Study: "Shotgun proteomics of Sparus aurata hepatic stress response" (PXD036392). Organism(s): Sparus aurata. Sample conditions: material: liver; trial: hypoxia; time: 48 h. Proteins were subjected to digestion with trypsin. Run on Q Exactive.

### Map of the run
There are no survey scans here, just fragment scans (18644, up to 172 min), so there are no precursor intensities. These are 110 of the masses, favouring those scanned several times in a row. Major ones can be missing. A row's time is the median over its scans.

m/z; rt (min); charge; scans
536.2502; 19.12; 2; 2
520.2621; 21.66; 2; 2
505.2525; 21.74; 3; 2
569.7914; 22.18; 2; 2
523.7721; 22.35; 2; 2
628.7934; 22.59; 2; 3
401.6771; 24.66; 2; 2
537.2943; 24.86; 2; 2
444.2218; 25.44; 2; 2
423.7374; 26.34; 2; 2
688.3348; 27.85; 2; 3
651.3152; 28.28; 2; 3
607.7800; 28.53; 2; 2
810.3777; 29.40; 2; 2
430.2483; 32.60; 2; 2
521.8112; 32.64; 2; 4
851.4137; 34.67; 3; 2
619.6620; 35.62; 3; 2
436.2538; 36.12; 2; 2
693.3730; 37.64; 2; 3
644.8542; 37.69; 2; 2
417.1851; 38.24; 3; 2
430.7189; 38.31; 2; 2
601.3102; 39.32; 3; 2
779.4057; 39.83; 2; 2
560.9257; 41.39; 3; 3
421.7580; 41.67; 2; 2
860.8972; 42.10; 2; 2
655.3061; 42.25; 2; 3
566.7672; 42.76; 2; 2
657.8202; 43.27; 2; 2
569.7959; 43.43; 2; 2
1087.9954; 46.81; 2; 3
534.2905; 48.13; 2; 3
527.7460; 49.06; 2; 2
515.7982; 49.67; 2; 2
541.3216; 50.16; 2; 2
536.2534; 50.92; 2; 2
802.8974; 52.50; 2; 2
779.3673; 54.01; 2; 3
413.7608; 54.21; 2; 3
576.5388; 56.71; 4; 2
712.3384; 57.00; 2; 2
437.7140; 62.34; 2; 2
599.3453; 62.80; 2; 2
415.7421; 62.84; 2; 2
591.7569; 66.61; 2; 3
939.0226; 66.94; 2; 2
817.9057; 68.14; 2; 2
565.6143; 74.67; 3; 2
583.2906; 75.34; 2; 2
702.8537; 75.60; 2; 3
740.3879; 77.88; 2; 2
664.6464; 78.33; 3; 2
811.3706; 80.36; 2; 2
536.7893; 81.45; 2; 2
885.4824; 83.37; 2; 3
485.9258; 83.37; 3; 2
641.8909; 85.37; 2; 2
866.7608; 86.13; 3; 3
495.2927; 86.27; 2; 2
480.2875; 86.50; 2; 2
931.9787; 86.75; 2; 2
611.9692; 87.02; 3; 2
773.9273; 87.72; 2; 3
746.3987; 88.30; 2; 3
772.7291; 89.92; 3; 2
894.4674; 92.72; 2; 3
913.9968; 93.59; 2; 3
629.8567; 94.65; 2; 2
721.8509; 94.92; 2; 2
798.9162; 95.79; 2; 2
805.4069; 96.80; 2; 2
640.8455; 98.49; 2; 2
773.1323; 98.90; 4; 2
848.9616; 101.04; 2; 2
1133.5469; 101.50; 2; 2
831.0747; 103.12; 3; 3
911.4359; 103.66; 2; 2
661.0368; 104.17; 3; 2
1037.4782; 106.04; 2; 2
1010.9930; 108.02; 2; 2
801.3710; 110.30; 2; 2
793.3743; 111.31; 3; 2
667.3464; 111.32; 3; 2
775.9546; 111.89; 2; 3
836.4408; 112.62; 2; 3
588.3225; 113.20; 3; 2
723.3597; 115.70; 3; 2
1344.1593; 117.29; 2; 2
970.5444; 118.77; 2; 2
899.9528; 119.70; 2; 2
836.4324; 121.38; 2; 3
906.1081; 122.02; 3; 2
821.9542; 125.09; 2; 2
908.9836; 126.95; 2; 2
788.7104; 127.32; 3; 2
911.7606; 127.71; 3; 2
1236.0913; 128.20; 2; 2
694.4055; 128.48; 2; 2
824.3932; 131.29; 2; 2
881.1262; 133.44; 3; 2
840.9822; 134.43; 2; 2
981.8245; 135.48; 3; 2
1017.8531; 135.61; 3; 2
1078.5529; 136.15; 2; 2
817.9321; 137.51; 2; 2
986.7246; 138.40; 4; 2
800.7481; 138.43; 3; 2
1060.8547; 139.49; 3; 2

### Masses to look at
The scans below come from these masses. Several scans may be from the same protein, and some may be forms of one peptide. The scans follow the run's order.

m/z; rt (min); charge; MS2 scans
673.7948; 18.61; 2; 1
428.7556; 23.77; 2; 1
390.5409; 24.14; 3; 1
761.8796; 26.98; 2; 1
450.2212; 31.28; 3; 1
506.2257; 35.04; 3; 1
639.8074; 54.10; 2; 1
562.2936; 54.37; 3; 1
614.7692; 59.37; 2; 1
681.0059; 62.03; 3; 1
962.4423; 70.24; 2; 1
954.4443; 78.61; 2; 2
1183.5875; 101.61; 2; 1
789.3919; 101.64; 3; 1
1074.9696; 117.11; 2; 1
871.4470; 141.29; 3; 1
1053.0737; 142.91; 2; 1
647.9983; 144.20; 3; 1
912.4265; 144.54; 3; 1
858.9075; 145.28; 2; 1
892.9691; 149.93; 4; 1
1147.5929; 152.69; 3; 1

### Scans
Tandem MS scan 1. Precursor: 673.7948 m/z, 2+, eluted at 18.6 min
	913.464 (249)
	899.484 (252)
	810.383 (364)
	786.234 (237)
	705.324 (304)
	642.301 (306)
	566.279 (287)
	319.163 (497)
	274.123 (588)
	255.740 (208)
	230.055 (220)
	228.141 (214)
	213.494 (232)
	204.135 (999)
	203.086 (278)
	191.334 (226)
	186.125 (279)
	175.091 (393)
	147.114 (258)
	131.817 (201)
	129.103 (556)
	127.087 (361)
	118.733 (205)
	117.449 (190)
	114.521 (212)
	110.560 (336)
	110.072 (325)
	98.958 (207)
Peptide: AMAAQHGM[Oxidation]VDDGK
Reliability: high, 90%
Source protein: Scinderin like b (scinlb, A0A671XSL8)
Ions assigned:
	913.464 (249) <?>
	899.484 (252) <?>
	810.383 (364) <y(8)-CH4SO>
	786.234 (237) <?>
	705.324 (304) <?>
	642.301 (306) <?>
	566.279 (287) <?>
	319.163 (497) <y(3)>
	274.123 (588) <b(3)>
	255.740 (208) <?>
	230.055 (220) <?>
	228.141 (214) <?>
	213.494 (232) <?>
	204.135 (999) <y(2)>
	203.086 (278) <b(2)>
	191.334 (226) <?>
	186.125 (279) <y(2)-H2O>
	175.091 (393) <a(2)>
	147.114 (258) <y(1)>
	131.817 (201) <?>
	129.103 (556) <y(1)-H2O>
	127.087 (361) <?>
	118.733 (205) <?>
	117.449 (190) <?>
	114.521 (212) <?>
	110.560 (336) <?>
	110.072 (325) <imm(H)>
	98.958 (207) <?>

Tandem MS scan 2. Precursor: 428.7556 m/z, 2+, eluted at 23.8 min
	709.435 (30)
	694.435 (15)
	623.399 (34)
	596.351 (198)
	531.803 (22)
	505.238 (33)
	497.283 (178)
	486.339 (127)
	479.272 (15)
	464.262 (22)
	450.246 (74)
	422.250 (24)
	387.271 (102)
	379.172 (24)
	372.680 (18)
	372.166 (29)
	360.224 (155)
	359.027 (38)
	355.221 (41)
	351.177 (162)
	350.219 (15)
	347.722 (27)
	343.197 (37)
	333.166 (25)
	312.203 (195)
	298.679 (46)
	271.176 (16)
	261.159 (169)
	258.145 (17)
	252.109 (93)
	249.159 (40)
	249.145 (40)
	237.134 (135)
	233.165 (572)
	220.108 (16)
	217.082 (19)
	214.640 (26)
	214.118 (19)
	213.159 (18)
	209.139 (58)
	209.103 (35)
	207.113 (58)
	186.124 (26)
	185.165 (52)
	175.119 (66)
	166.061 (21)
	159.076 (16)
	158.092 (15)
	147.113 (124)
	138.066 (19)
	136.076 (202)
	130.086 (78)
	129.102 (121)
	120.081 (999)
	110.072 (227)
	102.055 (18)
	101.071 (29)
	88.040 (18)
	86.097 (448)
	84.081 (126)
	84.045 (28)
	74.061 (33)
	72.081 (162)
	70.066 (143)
Peptide: FLVHNVK
Reliability: very high, 98%
Source protein: 60S ribosomal protein L32 (rpl32, A0A671Y5Y9)
Ions assigned:
	709.435 (30) <y(6)>
	694.435 (15) <?>
	623.399 (34) <?>
	596.351 (198) <y(5)>
	531.803 (22) <?>
	505.238 (33) <?>
	497.283 (178) <b(4)>
	486.339 (127) <?>
	479.272 (15) <b(4)-H2O>
	464.262 (22) <int. LVHN>
	450.246 (74) <int. VHNV>
	422.250 (24) <?>
	387.271 (102) <?>
	379.172 (24) <?>
	372.680 (18) <?>
	372.166 (29) <?>
	360.224 (155) <b(3)>
	359.027 (38) <?>
	355.221 (41) <y(6)++>
	351.177 (162) <int. VHN>
	350.219 (15) <int. LVH>
	347.722 (27) <?>
	343.197 (37) <y(3)-NH3>
	333.166 (25) <?>
	312.203 (195) <?>
	298.679 (46) <y(5)++>
	271.176 (16) <?>
	261.159 (169) <b(2)>
	258.145 (17) <?>
	252.109 (93) <int. HN>
	249.159 (40) <?>
	249.145 (40) <b(4)++>
	237.134 (135) <int. VH>
	233.165 (572) <a(2)>
	220.108 (16) <?>
	217.082 (19) <?>
	214.640 (26) <?>
	214.118 (19) <int. NV>
	213.159 (18) <int. LV>
	209.139 (58) <int. VH-CO>
	209.103 (35) <?>
	207.113 (58) <?>
	186.124 (26) <int. NV-CO>
	185.165 (52) <int. LV-CO>
	175.119 (66) <?>
	166.061 (21) <?>
	159.076 (16) <?>
	158.092 (15) <?>
	147.113 (124) <y(1)>
	138.066 (19) <?>
	136.076 (202) <?>
	130.086 (78) <y(1)-NH3>
	129.102 (121) <y(1)-H2O>
	120.081 (999) <imm(F)>
	110.072 (227) <imm(H)>
	102.055 (18) <?>
	101.071 (29) <?>
	88.040 (18) <?>
	86.097 (448) <imm(L/I)>
	84.081 (126) <imm(K-NH3)>
	84.045 (28) <?>
	74.061 (33) <?>
	72.081 (162) <imm(V)>
	70.066 (143) <?>

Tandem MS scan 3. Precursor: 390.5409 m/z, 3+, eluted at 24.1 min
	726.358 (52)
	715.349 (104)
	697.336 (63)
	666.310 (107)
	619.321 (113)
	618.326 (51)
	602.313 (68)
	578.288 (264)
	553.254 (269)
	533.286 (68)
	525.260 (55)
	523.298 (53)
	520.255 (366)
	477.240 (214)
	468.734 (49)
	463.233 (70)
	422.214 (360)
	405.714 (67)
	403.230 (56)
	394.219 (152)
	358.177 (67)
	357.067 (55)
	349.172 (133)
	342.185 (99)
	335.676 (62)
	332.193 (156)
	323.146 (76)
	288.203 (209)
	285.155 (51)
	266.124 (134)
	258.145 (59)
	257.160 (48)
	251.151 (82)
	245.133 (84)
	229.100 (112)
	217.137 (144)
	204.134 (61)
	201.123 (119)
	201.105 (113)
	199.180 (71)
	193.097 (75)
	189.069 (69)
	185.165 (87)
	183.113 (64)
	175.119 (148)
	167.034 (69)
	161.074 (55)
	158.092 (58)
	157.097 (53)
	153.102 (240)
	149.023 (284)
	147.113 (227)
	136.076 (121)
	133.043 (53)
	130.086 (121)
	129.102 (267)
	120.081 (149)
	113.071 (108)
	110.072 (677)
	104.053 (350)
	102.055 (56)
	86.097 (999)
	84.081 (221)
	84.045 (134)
Peptide: PMIIHTGGTSR
Reliability: very high, 99%
Source protein: Scinderin like b (scinlb, A0A671XSL8)
Ions assigned:
	726.358 (52) <?>
	715.349 (104) <y(7)>
	697.336 (63) <y(7)-H2O>
	666.310 (107) <?>
	619.321 (113) <?>
	618.326 (51) <?>
	602.313 (68) <?>
	578.288 (264) <y(6)>
	553.254 (269) <?>
	533.286 (68) <?>
	525.260 (55) <?>
	523.298 (53) <?>
	520.255 (366) <?>
	477.240 (214) <y(5)>
	468.734 (49) <?>
	463.233 (70) <?>
	422.214 (360) <?>
	405.714 (67) <y(8)-H2O++>
	403.230 (56) <?>
	394.219 (152) <?>
	358.177 (67) <y(7)++>
	357.067 (55) <?>
	349.172 (133) <y(7)-H2O++>
	342.185 (99) <b(3)>
	335.676 (62) <?>
	332.193 (156) <?>
	323.146 (76) <?>
	288.203 (209) <?>
	285.155 (51) <?>
	266.124 (134) <?>
	258.145 (59) <?>
	257.160 (48) <?>
	251.151 (82) <?>
	245.133 (84) <?>
	229.100 (112) <b(2)>
	217.137 (144) <?>
	204.134 (61) <?>
	201.123 (119) <?>
	201.105 (113) <a(2)>
	199.180 (71) <?>
	193.097 (75) <?>
	189.069 (69) <?>
	185.165 (87) <?>
	183.113 (64) <?>
	175.119 (148) <y(1)>
	167.034 (69) <?>
	161.074 (55) <?>
	158.092 (58) <y(1)-NH3>
	157.097 (53) <?>
	153.102 (240) <?>
	149.023 (284) <?>
	147.113 (227) <?>
	136.076 (121) <?>
	133.043 (53) <?>
	130.086 (121) <?>
	129.102 (267) <?>
	120.081 (149) <?>
	113.071 (108) <?>
	110.072 (677) <imm(H)>
	104.053 (350) <imm(M)>
	102.055 (56) <?>
	86.097 (999) <imm(L/I)>
	84.081 (221) <?>
	84.045 (134) <?>

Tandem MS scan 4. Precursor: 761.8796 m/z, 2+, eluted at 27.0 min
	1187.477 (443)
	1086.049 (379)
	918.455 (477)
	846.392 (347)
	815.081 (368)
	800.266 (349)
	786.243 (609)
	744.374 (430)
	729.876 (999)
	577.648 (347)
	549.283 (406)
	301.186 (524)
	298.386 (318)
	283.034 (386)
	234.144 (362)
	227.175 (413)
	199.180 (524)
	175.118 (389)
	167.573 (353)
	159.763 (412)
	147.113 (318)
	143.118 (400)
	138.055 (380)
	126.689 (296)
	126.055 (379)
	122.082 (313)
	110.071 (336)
Peptide: no reliable match

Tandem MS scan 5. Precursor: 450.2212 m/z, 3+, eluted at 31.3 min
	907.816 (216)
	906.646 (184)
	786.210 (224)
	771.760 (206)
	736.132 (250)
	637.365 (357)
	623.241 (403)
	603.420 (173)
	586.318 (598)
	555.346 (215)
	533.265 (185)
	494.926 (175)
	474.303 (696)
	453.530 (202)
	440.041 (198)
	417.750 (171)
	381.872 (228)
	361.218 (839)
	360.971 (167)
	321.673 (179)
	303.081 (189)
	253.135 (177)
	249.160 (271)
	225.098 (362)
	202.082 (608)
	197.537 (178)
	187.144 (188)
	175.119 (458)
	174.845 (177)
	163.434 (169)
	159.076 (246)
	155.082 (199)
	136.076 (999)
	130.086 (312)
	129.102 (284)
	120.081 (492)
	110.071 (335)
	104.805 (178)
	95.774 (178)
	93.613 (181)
Peptide: SHEGETAYISVR
Reliability: high, 90%
Source protein: Splicing factor, arginine/serine-rich 1 (srsf1b, A0A671WQC9)
Ions assigned:
	907.816 (216) <?>
	906.646 (184) <?>
	786.210 (224) <?>
	771.760 (206) <?>
	736.132 (250) <?>
	637.365 (357) <y(5)>
	623.241 (403) <b(6)-H2O>
	603.420 (173) <?>
	586.318 (598) <?>
	555.346 (215) <?>
	533.265 (185) <?>
	494.926 (175) <?>
	474.303 (696) <y(4)>
	453.530 (202) <?>
	440.041 (198) <?>
	417.750 (171) <?>
	381.872 (228) <?>
	361.218 (839) <y(3)>
	360.971 (167) <?>
	321.673 (179) <?>
	303.081 (189) <?>
	253.135 (177) <?>
	249.160 (271) <?>
	225.098 (362) <b(2)>
	202.082 (608) <?>
	197.537 (178) <?>
	187.144 (188) <?>
	175.119 (458) <y(1)>
	174.845 (177) <?>
	163.434 (169) <?>
	159.076 (246) <?>
	155.082 (199) <?>
	136.076 (999) <imm(Y)>
	130.086 (312) <?>
	129.102 (284) <?>
	120.081 (492) <?>
	110.071 (335) <imm(H)>
	104.805 (178) <?>
	95.774 (178) <?>
	93.613 (181) <?>

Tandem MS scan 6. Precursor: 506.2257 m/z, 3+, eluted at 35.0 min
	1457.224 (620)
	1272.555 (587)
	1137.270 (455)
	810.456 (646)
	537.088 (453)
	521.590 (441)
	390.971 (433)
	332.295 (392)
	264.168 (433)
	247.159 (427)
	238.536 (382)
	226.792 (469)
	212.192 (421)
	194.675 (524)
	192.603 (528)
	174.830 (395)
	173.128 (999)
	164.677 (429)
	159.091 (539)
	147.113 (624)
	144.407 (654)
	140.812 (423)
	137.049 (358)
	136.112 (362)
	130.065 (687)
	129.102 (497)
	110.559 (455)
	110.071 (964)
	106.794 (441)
Peptide: no confident match

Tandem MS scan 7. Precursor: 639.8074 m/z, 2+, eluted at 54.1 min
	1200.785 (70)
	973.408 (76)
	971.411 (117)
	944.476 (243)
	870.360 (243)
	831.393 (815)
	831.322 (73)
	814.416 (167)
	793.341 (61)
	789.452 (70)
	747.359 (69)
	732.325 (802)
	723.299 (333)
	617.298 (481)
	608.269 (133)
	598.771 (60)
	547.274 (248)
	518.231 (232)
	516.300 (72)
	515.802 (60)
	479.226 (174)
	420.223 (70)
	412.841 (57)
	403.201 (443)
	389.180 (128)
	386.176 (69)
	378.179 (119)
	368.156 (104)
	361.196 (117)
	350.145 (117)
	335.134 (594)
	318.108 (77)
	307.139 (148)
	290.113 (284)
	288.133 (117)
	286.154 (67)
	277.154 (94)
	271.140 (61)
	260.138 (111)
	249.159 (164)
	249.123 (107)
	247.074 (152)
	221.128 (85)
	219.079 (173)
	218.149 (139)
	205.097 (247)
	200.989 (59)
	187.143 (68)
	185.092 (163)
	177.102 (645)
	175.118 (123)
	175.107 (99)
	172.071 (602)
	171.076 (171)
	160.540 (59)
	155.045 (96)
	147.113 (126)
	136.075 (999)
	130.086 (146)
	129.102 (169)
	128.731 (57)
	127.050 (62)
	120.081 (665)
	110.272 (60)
Peptide: GNYLVDVDNNR
Reliability: very high, 99%
Source protein: 4-aminobutyrate aminotransferase, mitochondrial (ABAT, A0A671UYV3)
Ions assigned:
	1200.785 (70) <?>
	973.408 (76) <?>
	971.411 (117) <?>
	944.476 (243) <y(8)>
	870.360 (243) <?>
	831.393 (815) <y(7)>
	831.322 (73) <?>
	814.416 (167) <?>
	793.341 (61) <?>
	789.452 (70) <?>
	747.359 (69) <?>
	732.325 (802) <y(6)>
	723.299 (333) <?>
	617.298 (481) <y(5)>
	608.269 (133) <?>
	598.771 (60) <?>
	547.274 (248) <?>
	518.231 (232) <y(4)>
	516.300 (72) <?>
	515.802 (60) <?>
	479.226 (174) <?>
	420.223 (70) <?>
	412.841 (57) <?>
	403.201 (443) <y(3)>
	389.180 (128) <?>
	386.176 (69) <y(3)-NH3>
	378.179 (119) <?>
	368.156 (104) <?>
	361.196 (117) <?>
	350.145 (117) <?>
	335.134 (594) <b(3)>
	318.108 (77) <b(3)-NH3>
	307.139 (148) <a(3)>
	290.113 (284) <?>
	288.133 (117) <?>
	286.154 (67) <?>
	277.154 (94) <int. YL>
	271.140 (61) <?>
	260.138 (111) <?>
	249.159 (164) <int. YL-CO>
	249.123 (107) <?>
	247.074 (152) <?>
	221.128 (85) <?>
	219.079 (173) <?>
	218.149 (139) <?>
	205.097 (247) <?>
	200.989 (59) <?>
	187.143 (68) <?>
	185.092 (163) <?>
	177.102 (645) <?>
	175.118 (123) <y(1)>
	175.107 (99) <?>
	172.071 (602) <b(2)>
	171.076 (171) <?>
	160.540 (59) <?>
	155.045 (96) <b(2)-NH3>
	147.113 (126) <?>
	136.075 (999) <imm(Y)>
	130.086 (146) <?>
	129.102 (169) <?>
	128.731 (57) <?>
	127.050 (62) <?>
	120.081 (665) <?>
	110.272 (60) <?>
Probably mixed in: GFTTFDETC[Carbamidomethyl]AK (2+), giving y(1) = 147.113, b(2) = 205.097, y(2) = 218.149, y(3) = 378.179, y(4) = 479.226, y(5) = 608.269, y(6) = 723.299, y(7) = 870.360, y(8) = 971.411

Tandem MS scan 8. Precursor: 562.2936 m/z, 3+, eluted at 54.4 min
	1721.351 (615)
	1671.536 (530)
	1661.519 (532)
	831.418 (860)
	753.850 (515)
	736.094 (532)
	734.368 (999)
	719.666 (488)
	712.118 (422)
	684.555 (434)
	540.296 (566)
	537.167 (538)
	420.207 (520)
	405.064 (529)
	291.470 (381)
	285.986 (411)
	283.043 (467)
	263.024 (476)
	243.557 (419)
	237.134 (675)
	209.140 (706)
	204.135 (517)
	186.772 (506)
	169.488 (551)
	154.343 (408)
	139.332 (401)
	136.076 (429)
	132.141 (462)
Peptide: HVVGFLGGSPSQVSEGK
Reliability: high, 90%
Source protein: Scinderin like b (scinlb, A0A671XSL8)
Ions assigned:
	1721.351 (615) <?>
	1671.536 (530) <?>
	1661.519 (532) <?>
	831.418 (860) <y(8)>
	753.850 (515) <?>
	736.094 (532) <?>
	734.368 (999) <y(7)>
	719.666 (488) <?>
	712.118 (422) <?>
	684.555 (434) <?>
	540.296 (566) <b(5)>
	537.167 (538) <?>
	420.207 (520) <y(4)>
	405.064 (529) <?>
	291.470 (381) <?>
	285.986 (411) <?>
	283.043 (467) <?>
	263.024 (476) <?>
	243.557 (419) <?>
	237.134 (675) <b(2)>
	209.140 (706) <a(2)>
	204.135 (517) <y(2)>
	186.772 (506) <?>
	169.488 (551) <?>
	154.343 (408) <?>
	139.332 (401) <?>
	136.076 (429) <?>
	132.141 (462) <?>

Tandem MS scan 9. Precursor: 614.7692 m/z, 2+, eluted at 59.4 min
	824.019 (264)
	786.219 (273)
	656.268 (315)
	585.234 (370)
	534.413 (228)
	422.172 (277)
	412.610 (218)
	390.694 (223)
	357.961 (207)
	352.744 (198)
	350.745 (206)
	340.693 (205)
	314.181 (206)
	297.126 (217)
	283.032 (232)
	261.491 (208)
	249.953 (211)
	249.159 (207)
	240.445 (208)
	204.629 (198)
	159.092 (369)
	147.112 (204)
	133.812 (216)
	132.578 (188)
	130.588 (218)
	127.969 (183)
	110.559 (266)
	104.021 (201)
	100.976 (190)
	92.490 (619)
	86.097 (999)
Peptide: LSDWAAYC[Carbamidomethyl]DK
Reliability: high, 90%
Source protein: Aldehyde dehydrogenase 16 family, member A1 (aldh16a1, A0A671X9Q7)
Ions assigned:
	824.019 (264) <?>
	786.219 (273) <?>
	656.268 (315) <y(5)>
	585.234 (370) <y(4)>
	534.413 (228) <?>
	422.172 (277) <y(3)>
	412.610 (218) <?>
	390.694 (223) <?>
	357.961 (207) <?>
	352.744 (198) <?>
	350.745 (206) <?>
	340.693 (205) <?>
	314.181 (206) <?>
	297.126 (217) <?>
	283.032 (232) <?>
	261.491 (208) <?>
	249.953 (211) <?>
	249.159 (207) <?>
	240.445 (208) <?>
	204.629 (198) <?>
	159.092 (369) <imm(W)>
	147.112 (204) <y(1)>
	133.812 (216) <?>
	132.578 (188) <?>
	130.588 (218) <?>
	127.969 (183) <?>
	110.559 (266) <?>
	104.021 (201) <?>
	100.976 (190) <?>
	92.490 (619) <?>
	86.097 (999) <imm(L/I)>

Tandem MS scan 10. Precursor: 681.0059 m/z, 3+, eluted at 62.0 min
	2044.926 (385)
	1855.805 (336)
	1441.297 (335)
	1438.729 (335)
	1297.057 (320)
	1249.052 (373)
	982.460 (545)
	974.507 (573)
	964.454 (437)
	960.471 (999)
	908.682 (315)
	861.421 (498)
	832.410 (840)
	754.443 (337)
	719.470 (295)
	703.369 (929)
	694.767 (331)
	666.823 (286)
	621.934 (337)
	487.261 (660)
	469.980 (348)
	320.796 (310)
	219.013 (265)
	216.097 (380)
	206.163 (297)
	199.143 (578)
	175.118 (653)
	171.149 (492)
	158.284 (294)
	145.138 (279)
Peptide: VVLGEHDMTVQEGTEQIR
Reliability: high, 90%
Source protein: Proproteinase E-like (LOC115590847, A0A671WFH4)
Ions assigned:
	2044.926 (385) <?>
	1855.805 (336) <?>
	1441.297 (335) <?>
	1438.729 (335) <?>
	1297.057 (320) <?>
	1249.052 (373) <?>
	982.460 (545) <b(9)>
	974.507 (573) <?>
	964.454 (437) <b(9)-H2O>
	960.471 (999) <y(8)>
	908.682 (315) <?>
	861.421 (498) <?>
	832.410 (840) <y(7)>
	754.443 (337) <?>
	719.470 (295) <?>
	703.369 (929) <y(6)>
	694.767 (331) <?>
	666.823 (286) <?>
	621.934 (337) <?>
	487.261 (660) <?>
	469.980 (348) <?>
	320.796 (310) <?>
	219.013 (265) <?>
	216.097 (380) <?>
	206.163 (297) <?>
	199.143 (578) <b(2)>
	175.118 (653) <y(1)>
	171.149 (492) <a(2)>
	158.284 (294) <?>
	145.138 (279) <?>

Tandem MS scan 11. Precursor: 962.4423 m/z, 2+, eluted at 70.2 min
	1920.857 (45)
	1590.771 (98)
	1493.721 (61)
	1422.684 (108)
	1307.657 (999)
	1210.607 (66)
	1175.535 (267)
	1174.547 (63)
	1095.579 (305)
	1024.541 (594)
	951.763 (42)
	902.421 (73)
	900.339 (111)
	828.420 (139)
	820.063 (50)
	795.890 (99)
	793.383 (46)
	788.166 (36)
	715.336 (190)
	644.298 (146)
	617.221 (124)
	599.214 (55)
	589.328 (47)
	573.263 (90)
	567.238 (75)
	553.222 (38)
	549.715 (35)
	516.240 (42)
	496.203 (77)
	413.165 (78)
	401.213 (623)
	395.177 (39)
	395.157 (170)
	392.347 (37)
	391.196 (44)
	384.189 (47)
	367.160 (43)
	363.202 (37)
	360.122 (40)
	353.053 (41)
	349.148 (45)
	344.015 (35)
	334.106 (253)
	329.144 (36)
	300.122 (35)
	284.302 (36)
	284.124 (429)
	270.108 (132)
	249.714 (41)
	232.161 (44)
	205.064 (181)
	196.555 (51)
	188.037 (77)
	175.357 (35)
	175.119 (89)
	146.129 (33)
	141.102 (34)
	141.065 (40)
Peptide: GM[Oxidation]EPADPDAPVLAAGDPER
Reliability: very high, 99%
Source protein: Uncharacterized oxidoreductase YjmC-like (LOC115587339, A0A671UD72)
Ions assigned:
	1920.857 (45) <?>
	1590.771 (98) <y(16)>
	1493.721 (61) <y(15)>
	1422.684 (108) <y(14)>
	1307.657 (999) <y(13)>
	1210.607 (66) <y(12)>
	1175.535 (267) <?>
	1174.547 (63) <?>
	1095.579 (305) <y(11)>
	1024.541 (594) <y(10)>
	951.763 (42) <?>
	902.421 (73) <?>
	900.339 (111) <b(9)>
	828.420 (139) <y(8)>
	820.063 (50) <?>
	795.890 (99) <y(16)++>
	793.383 (46) <?>
	788.166 (36) <?>
	715.336 (190) <y(7)>
	644.298 (146) <y(6)>
	617.221 (124) <b(6)>
	599.214 (55) <b(6)-H2O>
	589.328 (47) <?>
	573.263 (90) <y(5)>
	567.238 (75) <int. PADPDA>
	553.222 (38) <b(6)-CH4SO>
	549.715 (35) <?>
	516.240 (42) <y(4)>
	496.203 (77) <int. PADPD>
	413.165 (78) <int. EPAD>
	401.213 (623) <y(3)>
	395.177 (39) <?>
	395.157 (170) <?>
	392.347 (37) <?>
	391.196 (44) <?>
	384.189 (47) <y(3)-NH3>
	367.160 (43) <b(4)-CH4SO>
	363.202 (37) <?>
	360.122 (40) <?>
	353.053 (41) <?>
	349.148 (45) <?>
	344.015 (35) <?>
	334.106 (253) <b(3)>
	329.144 (36) <?>
	300.122 (35) <?>
	284.302 (36) <?>
	284.124 (429) <int. PAD>
	270.108 (132) <b(3)-CH4SO>
	249.714 (41) <?>
	232.161 (44) <?>
	205.064 (181) <b(2)>
	196.555 (51) <?>
	188.037 (77) <?>
	175.357 (35) <?>
	175.119 (89) <y(1)>
	146.129 (33) <?>
	141.102 (34) <?>
	141.065 (40) <b(2)-CH4SO>

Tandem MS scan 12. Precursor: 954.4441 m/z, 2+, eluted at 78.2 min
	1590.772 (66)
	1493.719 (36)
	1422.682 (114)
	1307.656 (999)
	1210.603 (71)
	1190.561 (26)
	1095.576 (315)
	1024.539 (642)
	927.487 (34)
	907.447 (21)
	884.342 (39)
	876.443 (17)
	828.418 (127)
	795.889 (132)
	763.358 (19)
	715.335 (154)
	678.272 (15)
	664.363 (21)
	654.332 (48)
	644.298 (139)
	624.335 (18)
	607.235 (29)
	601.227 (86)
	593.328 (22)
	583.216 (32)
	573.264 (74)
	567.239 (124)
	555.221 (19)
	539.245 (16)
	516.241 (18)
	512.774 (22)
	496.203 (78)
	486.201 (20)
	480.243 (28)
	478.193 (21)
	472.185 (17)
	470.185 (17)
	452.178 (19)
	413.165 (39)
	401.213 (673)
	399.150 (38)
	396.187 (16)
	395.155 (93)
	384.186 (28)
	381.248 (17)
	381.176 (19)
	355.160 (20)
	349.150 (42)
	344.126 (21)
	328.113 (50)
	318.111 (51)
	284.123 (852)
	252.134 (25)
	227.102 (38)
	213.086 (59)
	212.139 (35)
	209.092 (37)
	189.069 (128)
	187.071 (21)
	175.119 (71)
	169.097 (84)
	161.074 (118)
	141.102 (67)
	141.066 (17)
Compared with scan 11, this peptide measures about 16.00 Da lighter. Recurring here: scan 11's y(10), y(11), y(12), y(13), y(14), y(15), y(16) and y(16)++. Moved by the same mass: scan 11's b(2) to 189.069, b(3) to 318.111, b(6) to 601.227, b(9) to 884.342.
Peptide: GMEPADPDAPVLAAGDPER
Reliability: very high, 99%
Source protein: Uncharacterized oxidoreductase YjmC-like (LOC115587339, A0A671UD72)
Ions assigned:
	1590.772 (66) <y(16)>
	1493.719 (36) <y(15)>
	1422.682 (114) <y(14)>
	1307.656 (999) <y(13)>
	1210.603 (71) <y(12)>
	1190.561 (26) <?>
	1095.576 (315) <y(11)>
	1024.539 (642) <y(10)>
	927.487 (34) <y(9)>
	907.447 (21) <?>
	884.342 (39) <b(9)>
	876.443 (17) <?>
	828.418 (127) <y(8)>
	795.889 (132) <y(16)++>
	763.358 (19) <?>
	715.335 (154) <y(7)>
	678.272 (15) <?>
	664.363 (21) <?>
	654.332 (48) <y(13)++>
	644.298 (139) <y(6)>
	624.335 (18) <?>
	607.235 (29) <?>
	601.227 (86) <b(6)>
	593.328 (22) <int. PDAPVL>
	583.216 (32) <b(6)-H2O>
	573.264 (74) <y(5)>
	567.239 (124) <int. PADPDA>
	555.221 (19) <?>
	539.245 (16) <?>
	516.241 (18) <y(4)>
	512.774 (22) <y(10)++>
	496.203 (78) <int. PADPD>
	486.201 (20) <b(5)>
	480.243 (28) <int. PDAPV>
	478.193 (21) <?>
	472.185 (17) <?>
	470.185 (17) <?>
	452.178 (19) <?>
	413.165 (39) <int. EPAD>
	401.213 (673) <y(3)>
	399.150 (38) <int. ADPD>
	396.187 (16) <?>
	395.155 (93) <?>
	384.186 (28) <y(3)-NH3>
	381.248 (17) <int. APVL>
	381.176 (19) <int. PADP>
	355.160 (20) <?>
	349.150 (42) <?>
	344.126 (21) <?>
	328.113 (50) <int. DPD>
	318.111 (51) <b(3)>
	284.123 (852) <int. PAD>
	252.134 (25) <?>
	227.102 (38) <int. EP>
	213.086 (59) <int. DP>
	212.139 (35) <?>
	209.092 (37) <int. EP-H2O>
	189.069 (128) <b(2)>
	187.071 (21) <int. AD>
	175.119 (71) <y(1)>
	169.097 (84) <int. PA>
	161.074 (118) <a(2)>
	141.102 (67) <int. PA-CO>
	141.066 (17) <?>

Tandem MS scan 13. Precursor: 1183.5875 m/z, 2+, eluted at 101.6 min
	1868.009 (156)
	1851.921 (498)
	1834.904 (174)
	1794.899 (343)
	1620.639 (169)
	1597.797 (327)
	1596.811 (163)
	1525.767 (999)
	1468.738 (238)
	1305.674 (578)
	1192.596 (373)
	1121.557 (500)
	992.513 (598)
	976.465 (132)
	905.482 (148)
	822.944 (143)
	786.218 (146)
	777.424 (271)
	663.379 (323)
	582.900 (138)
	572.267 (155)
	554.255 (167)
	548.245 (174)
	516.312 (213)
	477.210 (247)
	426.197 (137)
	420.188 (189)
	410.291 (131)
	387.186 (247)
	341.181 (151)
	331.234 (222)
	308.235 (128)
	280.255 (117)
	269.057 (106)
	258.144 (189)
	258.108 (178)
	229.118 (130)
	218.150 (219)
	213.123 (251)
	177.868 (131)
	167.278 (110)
Peptide: TGVEQGPTAGYLAESQNFGQLAK
Reliability: very high, 99%
Source protein: Trifunctional enzyme subunit alpha, mitochondrial (HADHA, A0A671Z208)
Ions assigned:
	1868.009 (156) <?>
	1851.921 (498) <y(18)>
	1834.904 (174) <y(18)-NH3>
	1794.899 (343) <y(17)>
	1620.639 (169) <?>
	1597.797 (327) <?>
	1596.811 (163) <y(15)>
	1525.767 (999) <y(14)>
	1468.738 (238) <y(13)>
	1305.674 (578) <y(12)>
	1192.596 (373) <y(11)>
	1121.557 (500) <y(10)>
	992.513 (598) <y(9)>
	976.465 (132) <?>
	905.482 (148) <y(8)>
	822.944 (143) <?>
	786.218 (146) <?>
	777.424 (271) <y(7)>
	663.379 (323) <y(6)>
	582.900 (138) <?>
	572.267 (155) <b(6)>
	554.255 (167) <b(6)-H2O>
	548.245 (174) <?>
	516.312 (213) <y(5)>
	477.210 (247) <int. SQNF>
	426.197 (137) <?>
	420.188 (189) <?>
	410.291 (131) <?>
	387.186 (247) <b(4)>
	341.181 (151) <?>
	331.234 (222) <y(3)>
	308.235 (128) <?>
	280.255 (117) <?>
	269.057 (106) <?>
	258.144 (189) <b(3)>
	258.108 (178) <int. EQ>
	229.118 (130) <int. VE>
	218.150 (219) <y(2)>
	213.123 (251) <?>
	177.868 (131) <?>
	167.278 (110) <?>

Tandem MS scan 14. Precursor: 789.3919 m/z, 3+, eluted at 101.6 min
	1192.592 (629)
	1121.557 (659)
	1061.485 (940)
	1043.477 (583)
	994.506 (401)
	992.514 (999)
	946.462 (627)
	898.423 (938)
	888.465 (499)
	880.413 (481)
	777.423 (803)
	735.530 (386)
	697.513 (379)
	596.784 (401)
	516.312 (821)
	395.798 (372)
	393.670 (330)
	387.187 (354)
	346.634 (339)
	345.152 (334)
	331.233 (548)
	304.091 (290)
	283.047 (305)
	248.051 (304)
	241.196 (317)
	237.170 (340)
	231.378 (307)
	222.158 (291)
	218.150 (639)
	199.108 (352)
The same neutral mass as scan 13, in a different charge state and at about the same time. Recurring here: scan 13's b(4), y(2), y(3), y(5), y(7), y(9), y(10) and y(11).
Peptide: TGVEQGPTAGYLAESQNFGQLAK
Reliability: high, 90%
Source protein: Trifunctional enzyme subunit alpha, mitochondrial (HADHA, A0A671Z208)
Ions assigned:
	1192.592 (629) <y(11)>
	1121.557 (659) <y(10)>
	1061.485 (940) <b(11)>
	1043.477 (583) <b(11)-H2O>
	994.506 (401) <?>
	992.514 (999) <y(9)>
	946.462 (627) <?>
	898.423 (938) <b(10)>
	888.465 (499) <?>
	880.413 (481) <b(10)-H2O>
	777.423 (803) <y(7)>
	735.530 (386) <?>
	697.513 (379) <?>
	596.784 (401) <?>
	516.312 (821) <y(5)>
	395.798 (372) <?>
	393.670 (330) <?>
	387.187 (354) <b(4)>
	346.634 (339) <?>
	345.152 (334) <?>
	331.233 (548) <y(3)>
	304.091 (290) <?>
	283.047 (305) <?>
	248.051 (304) <?>
	241.196 (317) <?>
	237.170 (340) <?>
	231.378 (307) <?>
	222.158 (291) <?>
	218.150 (639) <y(2)>
	199.108 (352) <int. PT>

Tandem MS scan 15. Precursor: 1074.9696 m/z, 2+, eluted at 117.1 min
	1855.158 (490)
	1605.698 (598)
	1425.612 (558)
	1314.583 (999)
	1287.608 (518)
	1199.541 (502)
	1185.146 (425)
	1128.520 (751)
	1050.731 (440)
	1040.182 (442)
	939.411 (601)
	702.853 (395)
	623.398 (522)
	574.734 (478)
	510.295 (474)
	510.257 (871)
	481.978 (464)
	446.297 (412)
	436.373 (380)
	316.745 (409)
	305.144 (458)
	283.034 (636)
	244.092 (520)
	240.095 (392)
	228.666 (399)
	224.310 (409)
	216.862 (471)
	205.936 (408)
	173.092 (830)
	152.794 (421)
Peptide: TADQQYQDAFNDELESFK
Reliability: high, 90%
Source protein: Hsp90 co-chaperone Cdc37 (CDC37, A0A671V4U5)
Ions assigned:
	1855.158 (490) <?>
	1605.698 (598) <y(13)>
	1425.612 (558) <y(12)-NH3>
	1314.583 (999) <y(11)>
	1287.608 (518) <?>
	1199.541 (502) <y(10)>
	1185.146 (425) <?>
	1128.520 (751) <y(9)>
	1050.731 (440) <?>
	1040.182 (442) <?>
	939.411 (601) <?>
	702.853 (395) <?>
	623.398 (522) <?>
	574.734 (478) <?>
	510.295 (474) <?>
	510.257 (871) <y(4)>
	481.978 (464) <?>
	446.297 (412) <?>
	436.373 (380) <?>
	316.745 (409) <?>
	305.144 (458) <?>
	283.034 (636) <?>
	244.092 (520) <?>
	240.095 (392) <?>
	228.666 (399) <?>
	224.310 (409) <?>
	216.862 (471) <?>
	205.936 (408) <?>
	173.092 (830) <b(2)>
	152.794 (421) <?>

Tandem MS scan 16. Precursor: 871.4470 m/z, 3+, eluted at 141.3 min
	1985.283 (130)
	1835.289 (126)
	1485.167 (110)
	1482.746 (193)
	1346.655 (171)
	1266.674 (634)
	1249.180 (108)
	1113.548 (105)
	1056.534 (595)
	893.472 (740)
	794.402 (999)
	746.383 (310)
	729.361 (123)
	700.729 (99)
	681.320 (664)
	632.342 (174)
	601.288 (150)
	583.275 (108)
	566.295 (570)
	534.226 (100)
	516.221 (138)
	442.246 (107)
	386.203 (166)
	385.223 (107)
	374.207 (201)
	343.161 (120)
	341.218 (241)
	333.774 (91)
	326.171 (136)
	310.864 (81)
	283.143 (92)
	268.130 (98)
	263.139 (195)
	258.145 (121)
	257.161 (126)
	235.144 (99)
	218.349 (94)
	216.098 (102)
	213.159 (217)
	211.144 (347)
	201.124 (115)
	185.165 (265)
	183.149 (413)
Peptide: LVQSGFNPSTVTDPLYVLDYQQK
Reliability: very high, 99%
Source protein: long-chain-fatty-acid--CoA ligase (SLC27A6, A0A671W167)
Ions assigned:
	1985.283 (130) <?>
	1835.289 (126) <?>
	1485.167 (110) <?>
	1482.746 (193) <y(12)>
	1346.655 (171) <b(13)>
	1266.674 (634) <y(10)>
	1249.180 (108) <?>
	1113.548 (105) <b(11)-NH3>
	1056.534 (595) <y(8)>
	893.472 (740) <y(7)>
	794.402 (999) <y(6)>
	746.383 (310) <b(7)>
	729.361 (123) <b(7)-NH3>
	700.729 (99) <?>
	681.320 (664) <y(5)>
	632.342 (174) <b(6)>
	601.288 (150) <?>
	583.275 (108) <?>
	566.295 (570) <y(4)>
	534.226 (100) <?>
	516.221 (138) <?>
	442.246 (107) <?>
	386.203 (166) <y(3)-NH3>
	385.223 (107) <?>
	374.207 (201) <int. PLY>
	343.161 (120) <?>
	341.218 (241) <b(3)>
	333.774 (91) <?>
	326.171 (136) <int. DPL>
	310.864 (81) <?>
	283.143 (92) <?>
	268.130 (98) <?>
	263.139 (195) <int. YV>
	258.145 (121) <y(2)-NH3>
	257.161 (126) <y(2)-H2O>
	235.144 (99) <int. YV-CO>
	218.349 (94) <?>
	216.098 (102) <int. QS>
	213.159 (217) <b(2)>
	211.144 (347) <int. PL>
	201.124 (115) <int. TV>
	185.165 (265) <a(2)>
	183.149 (413) <int. PL-CO>

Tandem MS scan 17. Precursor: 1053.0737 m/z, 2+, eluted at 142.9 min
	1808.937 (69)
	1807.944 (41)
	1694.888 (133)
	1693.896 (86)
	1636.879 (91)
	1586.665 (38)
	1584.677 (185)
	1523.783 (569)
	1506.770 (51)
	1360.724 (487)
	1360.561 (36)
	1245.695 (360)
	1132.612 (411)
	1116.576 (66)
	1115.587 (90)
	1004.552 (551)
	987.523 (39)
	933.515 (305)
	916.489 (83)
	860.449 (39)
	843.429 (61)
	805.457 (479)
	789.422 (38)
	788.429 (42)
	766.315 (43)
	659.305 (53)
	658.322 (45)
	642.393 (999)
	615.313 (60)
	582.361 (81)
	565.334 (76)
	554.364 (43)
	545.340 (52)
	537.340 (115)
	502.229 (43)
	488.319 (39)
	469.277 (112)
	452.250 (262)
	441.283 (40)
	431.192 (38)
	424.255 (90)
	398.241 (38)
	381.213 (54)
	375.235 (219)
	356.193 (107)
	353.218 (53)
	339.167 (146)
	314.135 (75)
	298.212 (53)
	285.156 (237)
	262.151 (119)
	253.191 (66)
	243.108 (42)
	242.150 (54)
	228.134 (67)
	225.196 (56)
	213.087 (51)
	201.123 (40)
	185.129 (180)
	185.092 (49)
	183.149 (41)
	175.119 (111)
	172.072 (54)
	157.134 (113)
Peptide: ALLNGLYDLQAQYPGILSR
Reliability: very high, 99%
Source protein: 4-aminobutyrate aminotransferase, mitochondrial (ABAT, A0A671UYV3)
Ions assigned:
	1808.937 (69) <y(16) isotope>
	1807.944 (41) <y(16)>
	1694.888 (133) <y(15) isotope>
	1693.896 (86) <y(15)>
	1636.879 (91) <y(14)>
	1586.665 (38) <?>
	1584.677 (185) <?>
	1523.783 (569) <y(13)>
	1506.770 (51) <y(13)-NH3>
	1360.724 (487) <y(12)>
	1360.561 (36) <?>
	1245.695 (360) <y(11)>
	1132.612 (411) <y(10)>
	1116.576 (66) <?>
	1115.587 (90) <y(10)-NH3>
	1004.552 (551) <y(9)>
	987.523 (39) <y(9)-NH3>
	933.515 (305) <y(8)>
	916.489 (83) <y(8)-NH3>
	860.449 (39) <b(8)>
	843.429 (61) <b(8)-NH3>
	805.457 (479) <y(7)>
	789.422 (38) <?>
	788.429 (42) <y(7)-NH3>
	766.315 (43) <?>
	659.305 (53) <?>
	658.322 (45) <?>
	642.393 (999) <y(6)>
	615.313 (60) <?>
	582.361 (81) <b(6)>
	565.334 (76) <b(6)-NH3>
	554.364 (43) <a(6)>
	545.340 (52) <y(5)>
	537.340 (115) <?>
	502.229 (43) <?>
	488.319 (39) <y(4)>
	469.277 (112) <b(5)>
	452.250 (262) <b(5)-NH3>
	441.283 (40) <a(5)>
	431.192 (38) <?>
	424.255 (90) <?>
	398.241 (38) <int. LLNG>
	381.213 (54) <?>
	375.235 (219) <y(3)>
	356.193 (107) <?>
	353.218 (53) <?>
	339.167 (146) <?>
	314.135 (75) <?>
	298.212 (53) <b(3)>
	285.156 (237) <int. LNG>
	262.151 (119) <y(2)>
	253.191 (66) <?>
	243.108 (42) <?>
	242.150 (54) <int. LQ>
	228.134 (67) <int. LN>
	225.196 (56) <?>
	213.087 (51) <?>
	201.123 (40) <int. LS>
	185.129 (180) <b(2)>
	185.092 (49) <?>
	183.149 (41) <?>
	175.119 (111) <y(1)>
	172.072 (54) <int. NG>
	157.134 (113) <a(2)>

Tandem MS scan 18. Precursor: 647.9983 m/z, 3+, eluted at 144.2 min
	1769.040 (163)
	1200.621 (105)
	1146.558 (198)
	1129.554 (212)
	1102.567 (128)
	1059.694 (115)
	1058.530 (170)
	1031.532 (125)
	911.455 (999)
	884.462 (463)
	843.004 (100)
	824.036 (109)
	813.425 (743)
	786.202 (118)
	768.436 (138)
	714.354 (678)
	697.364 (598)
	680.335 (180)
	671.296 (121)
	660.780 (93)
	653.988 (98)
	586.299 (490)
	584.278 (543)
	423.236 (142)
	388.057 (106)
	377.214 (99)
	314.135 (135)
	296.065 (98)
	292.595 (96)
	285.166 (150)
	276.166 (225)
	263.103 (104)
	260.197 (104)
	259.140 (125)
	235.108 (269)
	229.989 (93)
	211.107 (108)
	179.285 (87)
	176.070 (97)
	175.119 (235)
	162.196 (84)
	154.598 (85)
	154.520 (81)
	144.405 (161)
Peptide: QRPSDLVDFAVQYFTR
Reliability: very high, 99%
Source protein: cAMP-dependent protein kinase type II-alpha regulatory subunit (PRKAR2A, A0A671YT49)
Ions assigned:
	1769.040 (163) <?>
	1200.621 (105) <?>
	1146.558 (198) <y(9)>
	1129.554 (212) <b(10)>
	1102.567 (128) <?>
	1059.694 (115) <?>
	1058.530 (170) <b(9)>
	1031.532 (125) <y(8)>
	911.455 (999) <b(8)>
	884.462 (463) <y(7)>
	843.004 (100) <?>
	824.036 (109) <?>
	813.425 (743) <y(6)>
	786.202 (118) <?>
	768.436 (138) <?>
	714.354 (678) <y(5)>
	697.364 (598) <b(6)>
	680.335 (180) <b(6)-NH3>
	671.296 (121) <?>
	660.780 (93) <?>
	653.988 (98) <?>
	586.299 (490) <y(4)>
	584.278 (543) <b(5)>
	423.236 (142) <y(3)>
	388.057 (106) <?>
	377.214 (99) <?>
	314.135 (135) <?>
	296.065 (98) <?>
	292.595 (96) <?>
	285.166 (150) <b(2)>
	276.166 (225) <y(2)>
	263.103 (104) <int. DF>
	260.197 (104) <?>
	259.140 (125) <y(2)-NH3>
	235.108 (269) <int. DF-CO>
	229.989 (93) <?>
	211.107 (108) <?>
	179.285 (87) <?>
	176.070 (97) <?>
	175.119 (235) <y(1)>
	162.196 (84) <?>
	154.598 (85) <?>
	154.520 (81) <?>
	144.405 (161) <?>

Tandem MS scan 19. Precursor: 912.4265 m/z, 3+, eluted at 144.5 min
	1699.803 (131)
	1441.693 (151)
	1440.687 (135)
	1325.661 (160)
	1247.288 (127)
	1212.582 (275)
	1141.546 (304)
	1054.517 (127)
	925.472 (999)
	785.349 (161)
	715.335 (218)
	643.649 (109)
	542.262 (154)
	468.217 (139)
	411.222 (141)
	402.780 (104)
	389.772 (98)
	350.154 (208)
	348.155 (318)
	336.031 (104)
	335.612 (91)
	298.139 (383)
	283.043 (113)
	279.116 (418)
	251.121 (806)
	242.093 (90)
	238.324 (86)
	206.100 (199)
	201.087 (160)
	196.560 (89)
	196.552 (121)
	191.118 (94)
Peptide: MFAEFPAELMQDLASEPLTENSHK
Reliability: high, 90%
Source protein: folate gamma-glutamyl hydrolase (GGH, A0A671XSR7)
Ions assigned:
	1699.803 (131) <y(15)>
	1441.693 (151) <y(13) isotope>
	1440.687 (135) <y(13)>
	1325.661 (160) <y(12)>
	1247.288 (127) <?>
	1212.582 (275) <y(11)>
	1141.546 (304) <y(10)>
	1054.517 (127) <y(9)>
	925.472 (999) <y(8)>
	785.349 (161) <?>
	715.335 (218) <y(6)>
	643.649 (109) <?>
	542.262 (154) <int. PAELM>
	468.217 (139) <y(4)-NH3>
	411.222 (141) <int. PAEL>
	402.780 (104) <?>
	389.772 (98) <?>
	350.154 (208) <b(3)>
	348.155 (318) <int. FAE>
	336.031 (104) <?>
	335.612 (91) <?>
	298.139 (383) <int. PAE>
	283.043 (113) <?>
	279.116 (418) <b(2)>
	251.121 (806) <a(2)>
	242.093 (90) <?>
	238.324 (86) <?>
	206.100 (199) <?>
	201.087 (160) <int. AE>
	196.560 (89) <?>
	196.552 (121) <?>
	191.118 (94) <?>

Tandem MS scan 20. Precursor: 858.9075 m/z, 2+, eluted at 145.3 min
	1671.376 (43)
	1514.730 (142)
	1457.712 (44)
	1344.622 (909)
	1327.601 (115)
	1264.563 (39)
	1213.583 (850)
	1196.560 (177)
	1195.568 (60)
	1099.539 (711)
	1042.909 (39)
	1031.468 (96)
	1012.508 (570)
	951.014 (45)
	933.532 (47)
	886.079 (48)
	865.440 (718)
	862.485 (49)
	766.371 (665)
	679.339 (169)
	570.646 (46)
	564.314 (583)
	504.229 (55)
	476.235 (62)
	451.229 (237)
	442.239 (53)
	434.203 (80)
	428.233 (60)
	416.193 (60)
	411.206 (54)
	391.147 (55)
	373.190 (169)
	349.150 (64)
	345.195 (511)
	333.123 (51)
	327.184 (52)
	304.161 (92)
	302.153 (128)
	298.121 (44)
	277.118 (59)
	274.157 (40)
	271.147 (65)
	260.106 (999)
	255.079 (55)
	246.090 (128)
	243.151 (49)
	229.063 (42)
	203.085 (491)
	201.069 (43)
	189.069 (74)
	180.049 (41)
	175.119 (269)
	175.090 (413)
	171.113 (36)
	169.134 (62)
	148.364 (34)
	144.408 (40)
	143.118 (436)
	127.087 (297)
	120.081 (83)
Peptide: AMGIMNSFVSDIFER
Reliability: very high, 99%
Source protein: Histone H2A (A0A671TSD9)
Ions assigned:
	1671.376 (43) <?>
	1514.730 (142) <y(13)>
	1457.712 (44) <y(12)>
	1344.622 (909) <y(11)>
	1327.601 (115) <y(11)-NH3>
	1264.563 (39) <?>
	1213.583 (850) <y(10)>
	1196.560 (177) <y(10)-NH3>
	1195.568 (60) <y(10)-H2O>
	1099.539 (711) <y(9)>
	1042.909 (39) <?>
	1031.468 (96) <?>
	1012.508 (570) <y(8)>
	951.014 (45) <?>
	933.532 (47) <?>
	886.079 (48) <?>
	865.440 (718) <y(7)>
	862.485 (49) <?>
	766.371 (665) <y(6)>
	679.339 (169) <y(5)>
	570.646 (46) <?>
	564.314 (583) <y(4)>
	504.229 (55) <b(5)>
	476.235 (62) <a(5)>
	451.229 (237) <y(3)>
	442.239 (53) <?>
	434.203 (80) <y(3)-NH3>
	428.233 (60) <?>
	416.193 (60) <int. GIMN>
	411.206 (54) <?>
	391.147 (55) <?>
	373.190 (169) <b(4)>
	349.150 (64) <int. NSF>
	345.195 (511) <a(4)>
	333.123 (51) <int. MNS>
	327.184 (52) <?>
	304.161 (92) <y(2)>
	302.153 (128) <int. MGI>
	298.121 (44) <?>
	277.118 (59) <int. FE>
	274.157 (40) <?>
	271.147 (65) <?>
	260.106 (999) <b(3)>
	255.079 (55) <?>
	246.090 (128) <int. MN>
	243.151 (49) <?>
	229.063 (42) <?>
	203.085 (491) <b(2)>
	201.069 (43) <?>
	189.069 (74) <int. MG>
	180.049 (41) <?>
	175.119 (269) <y(1)>
	175.090 (413) <a(2)>
	171.113 (36) <int. GI>
	169.134 (62) <?>
	148.364 (34) <?>
	144.408 (40) <?>
	143.118 (436) <int. GI-CO>
	127.087 (297) <?>
	120.081 (83) <imm(F)>

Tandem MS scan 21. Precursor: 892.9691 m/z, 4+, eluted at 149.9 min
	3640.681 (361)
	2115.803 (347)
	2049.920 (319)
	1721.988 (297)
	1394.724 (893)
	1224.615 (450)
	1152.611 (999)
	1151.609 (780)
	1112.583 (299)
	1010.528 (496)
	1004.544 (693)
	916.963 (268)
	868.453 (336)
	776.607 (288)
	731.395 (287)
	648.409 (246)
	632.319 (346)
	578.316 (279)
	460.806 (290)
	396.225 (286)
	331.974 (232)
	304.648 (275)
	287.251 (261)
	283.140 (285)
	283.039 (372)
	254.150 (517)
Peptide: KLDALTTGFGFPVGAATLADEVGIDVAAHVAEDLGK
Reliability: low, 60%
Close rivals: something else - low, 40%
Source protein: Trifunctional enzyme subunit alpha, mitochondrial (HADHA, A0A671Z208), if the peptide is right
Ions assigned:
	3640.681 (361) <?>
	2115.803 (347) <?>
	2049.920 (319) <?>
	1721.988 (297) <?>
	1394.724 (893) <y(14)>
	1224.615 (450) <y(12)>
	1152.611 (999) <b(11) isotope>
	1151.609 (780) <b(11)>
	1112.583 (299) <?>
	1010.528 (496) <y(10)>
	1004.544 (693) <b(10)>
	916.963 (268) <?>
	868.453 (336) <y(8)>
	776.607 (288) <?>
	731.395 (287) <y(7)>
	648.409 (246) <?>
	632.319 (346) <y(6)>
	578.316 (279) <?>
	460.806 (290) <?>
	396.225 (286) <int. PVGAA>
	331.974 (232) <?>
	304.648 (275) <?>
	287.251 (261) <?>
	283.140 (285) <?>
	283.039 (372) <?>
	254.150 (517) <int. PVG>

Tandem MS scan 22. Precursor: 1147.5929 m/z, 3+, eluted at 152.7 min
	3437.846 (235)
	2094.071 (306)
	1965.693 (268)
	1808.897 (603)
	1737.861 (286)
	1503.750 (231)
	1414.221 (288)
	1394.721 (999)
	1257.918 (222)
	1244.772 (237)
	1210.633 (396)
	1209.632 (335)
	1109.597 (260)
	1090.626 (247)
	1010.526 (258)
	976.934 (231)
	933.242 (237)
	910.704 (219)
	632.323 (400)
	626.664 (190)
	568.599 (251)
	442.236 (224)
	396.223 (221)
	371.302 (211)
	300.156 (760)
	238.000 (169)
Peptide: LDALTTGFGFPVGAATLADEVGIDVAAHVAEDLGK
Reliability: high, 90%
Source protein: Trifunctional enzyme subunit alpha, mitochondrial (HADHA, A0A671Z208)
Ions assigned:
	3437.846 (235) <?>
	2094.071 (306) <y(21)>
	1965.693 (268) <?>
	1808.897 (603) <y(18)>
	1737.861 (286) <y(17)>
	1503.750 (231) <?>
	1414.221 (288) <?>
	1394.721 (999) <y(14)>
	1257.918 (222) <?>
	1244.772 (237) <?>
	1210.633 (396) <?>
	1209.632 (335) <y(25)++>
	1109.597 (260) <y(11)>
	1090.626 (247) <?>
	1010.526 (258) <y(10)>
	976.934 (231) <?>
	933.242 (237) <?>
	910.704 (219) <?>
	632.323 (400) <y(6)>
	626.664 (190) <?>
	568.599 (251) <?>
	442.236 (224) <?>
	396.223 (221) <int. PVGAA>
	371.302 (211) <?>
	300.156 (760) <b(3)>
	238.000 (169) <?>

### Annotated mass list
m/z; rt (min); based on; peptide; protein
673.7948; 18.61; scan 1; AMAAQHGM[Oxidation]VDDGK; scinlb
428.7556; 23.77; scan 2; FLVHNVK; rpl32
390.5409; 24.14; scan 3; PMIIHTGGTSR; scinlb
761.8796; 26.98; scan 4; unknown; -
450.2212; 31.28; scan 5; SHEGETAYISVR; srsf1b
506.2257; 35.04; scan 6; unknown; -
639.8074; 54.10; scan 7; GNYLVDVDNNR; ABAT
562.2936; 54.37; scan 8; HVVGFLGGSPSQVSEGK; scinlb
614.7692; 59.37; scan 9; LSDWAAYC[Carbamidomethyl]DK; aldh16a1
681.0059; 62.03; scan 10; VVLGEHDMTVQEGTEQIR; Proproteinase E-like (A0A671WFH4)
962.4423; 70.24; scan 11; GM[Oxidation]EPADPDAPVLAAGDPER; Uncharacterized oxidoreductase YjmC-like (A0A671UD72)
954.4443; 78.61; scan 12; GMEPADPDAPVLAAGDPER; Uncharacterized oxidoreductase YjmC-like (A0A671UD72)
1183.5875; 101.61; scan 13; TGVEQGPTAGYLAESQNFGQLAK; HADHA
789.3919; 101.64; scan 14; TGVEQGPTAGYLAESQNFGQLAK; HADHA
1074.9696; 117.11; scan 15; TADQQYQDAFNDELESFK; CDC37
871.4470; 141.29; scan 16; LVQSGFNPSTVTDPLYVLDYQQK; SLC27A6
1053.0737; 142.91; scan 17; ALLNGLYDLQAQYPGILSR; ABAT
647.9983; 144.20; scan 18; QRPSDLVDFAVQYFTR; PRKAR2A
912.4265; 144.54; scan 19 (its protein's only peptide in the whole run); MFAEFPAELMQDLASEPLTENSHK; GGH (rests on one peptide)
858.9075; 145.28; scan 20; AMGIMNSFVSDIFER; Histone H2A (A0A671TSD9)
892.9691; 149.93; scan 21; KLDALTTGFGFPVGAATLADEVGIDVAAHVAEDLGK (uncertain); HADHA, if the peptide is right
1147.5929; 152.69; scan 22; LDALTTGFGFPVGAATLADEVGIDVAAHVAEDLGK; HADHA

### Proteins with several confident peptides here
- Scans 1, 3 and 8: 3 peptides of Scinderin like b (scinlb, A0A671XSL8). These scans cover residues 403-415, 514-524 and 591-607 of its 747 residues.
- Scans 7 and 17: 2 peptides of 4-aminobutyrate aminotransferase, mitochondrial (ABAT, A0A671UYV3). These scans cover residues 82-92 and 414-432 of its 512 residues.
- Scans 13, 14 and 22: 2 peptides of Trifunctional enzyme subunit alpha, mitochondrial (HADHA, A0A671Z208). These scans cover residues 310-332 and 571-605 of its 763 residues. Scan 21 may belong here too.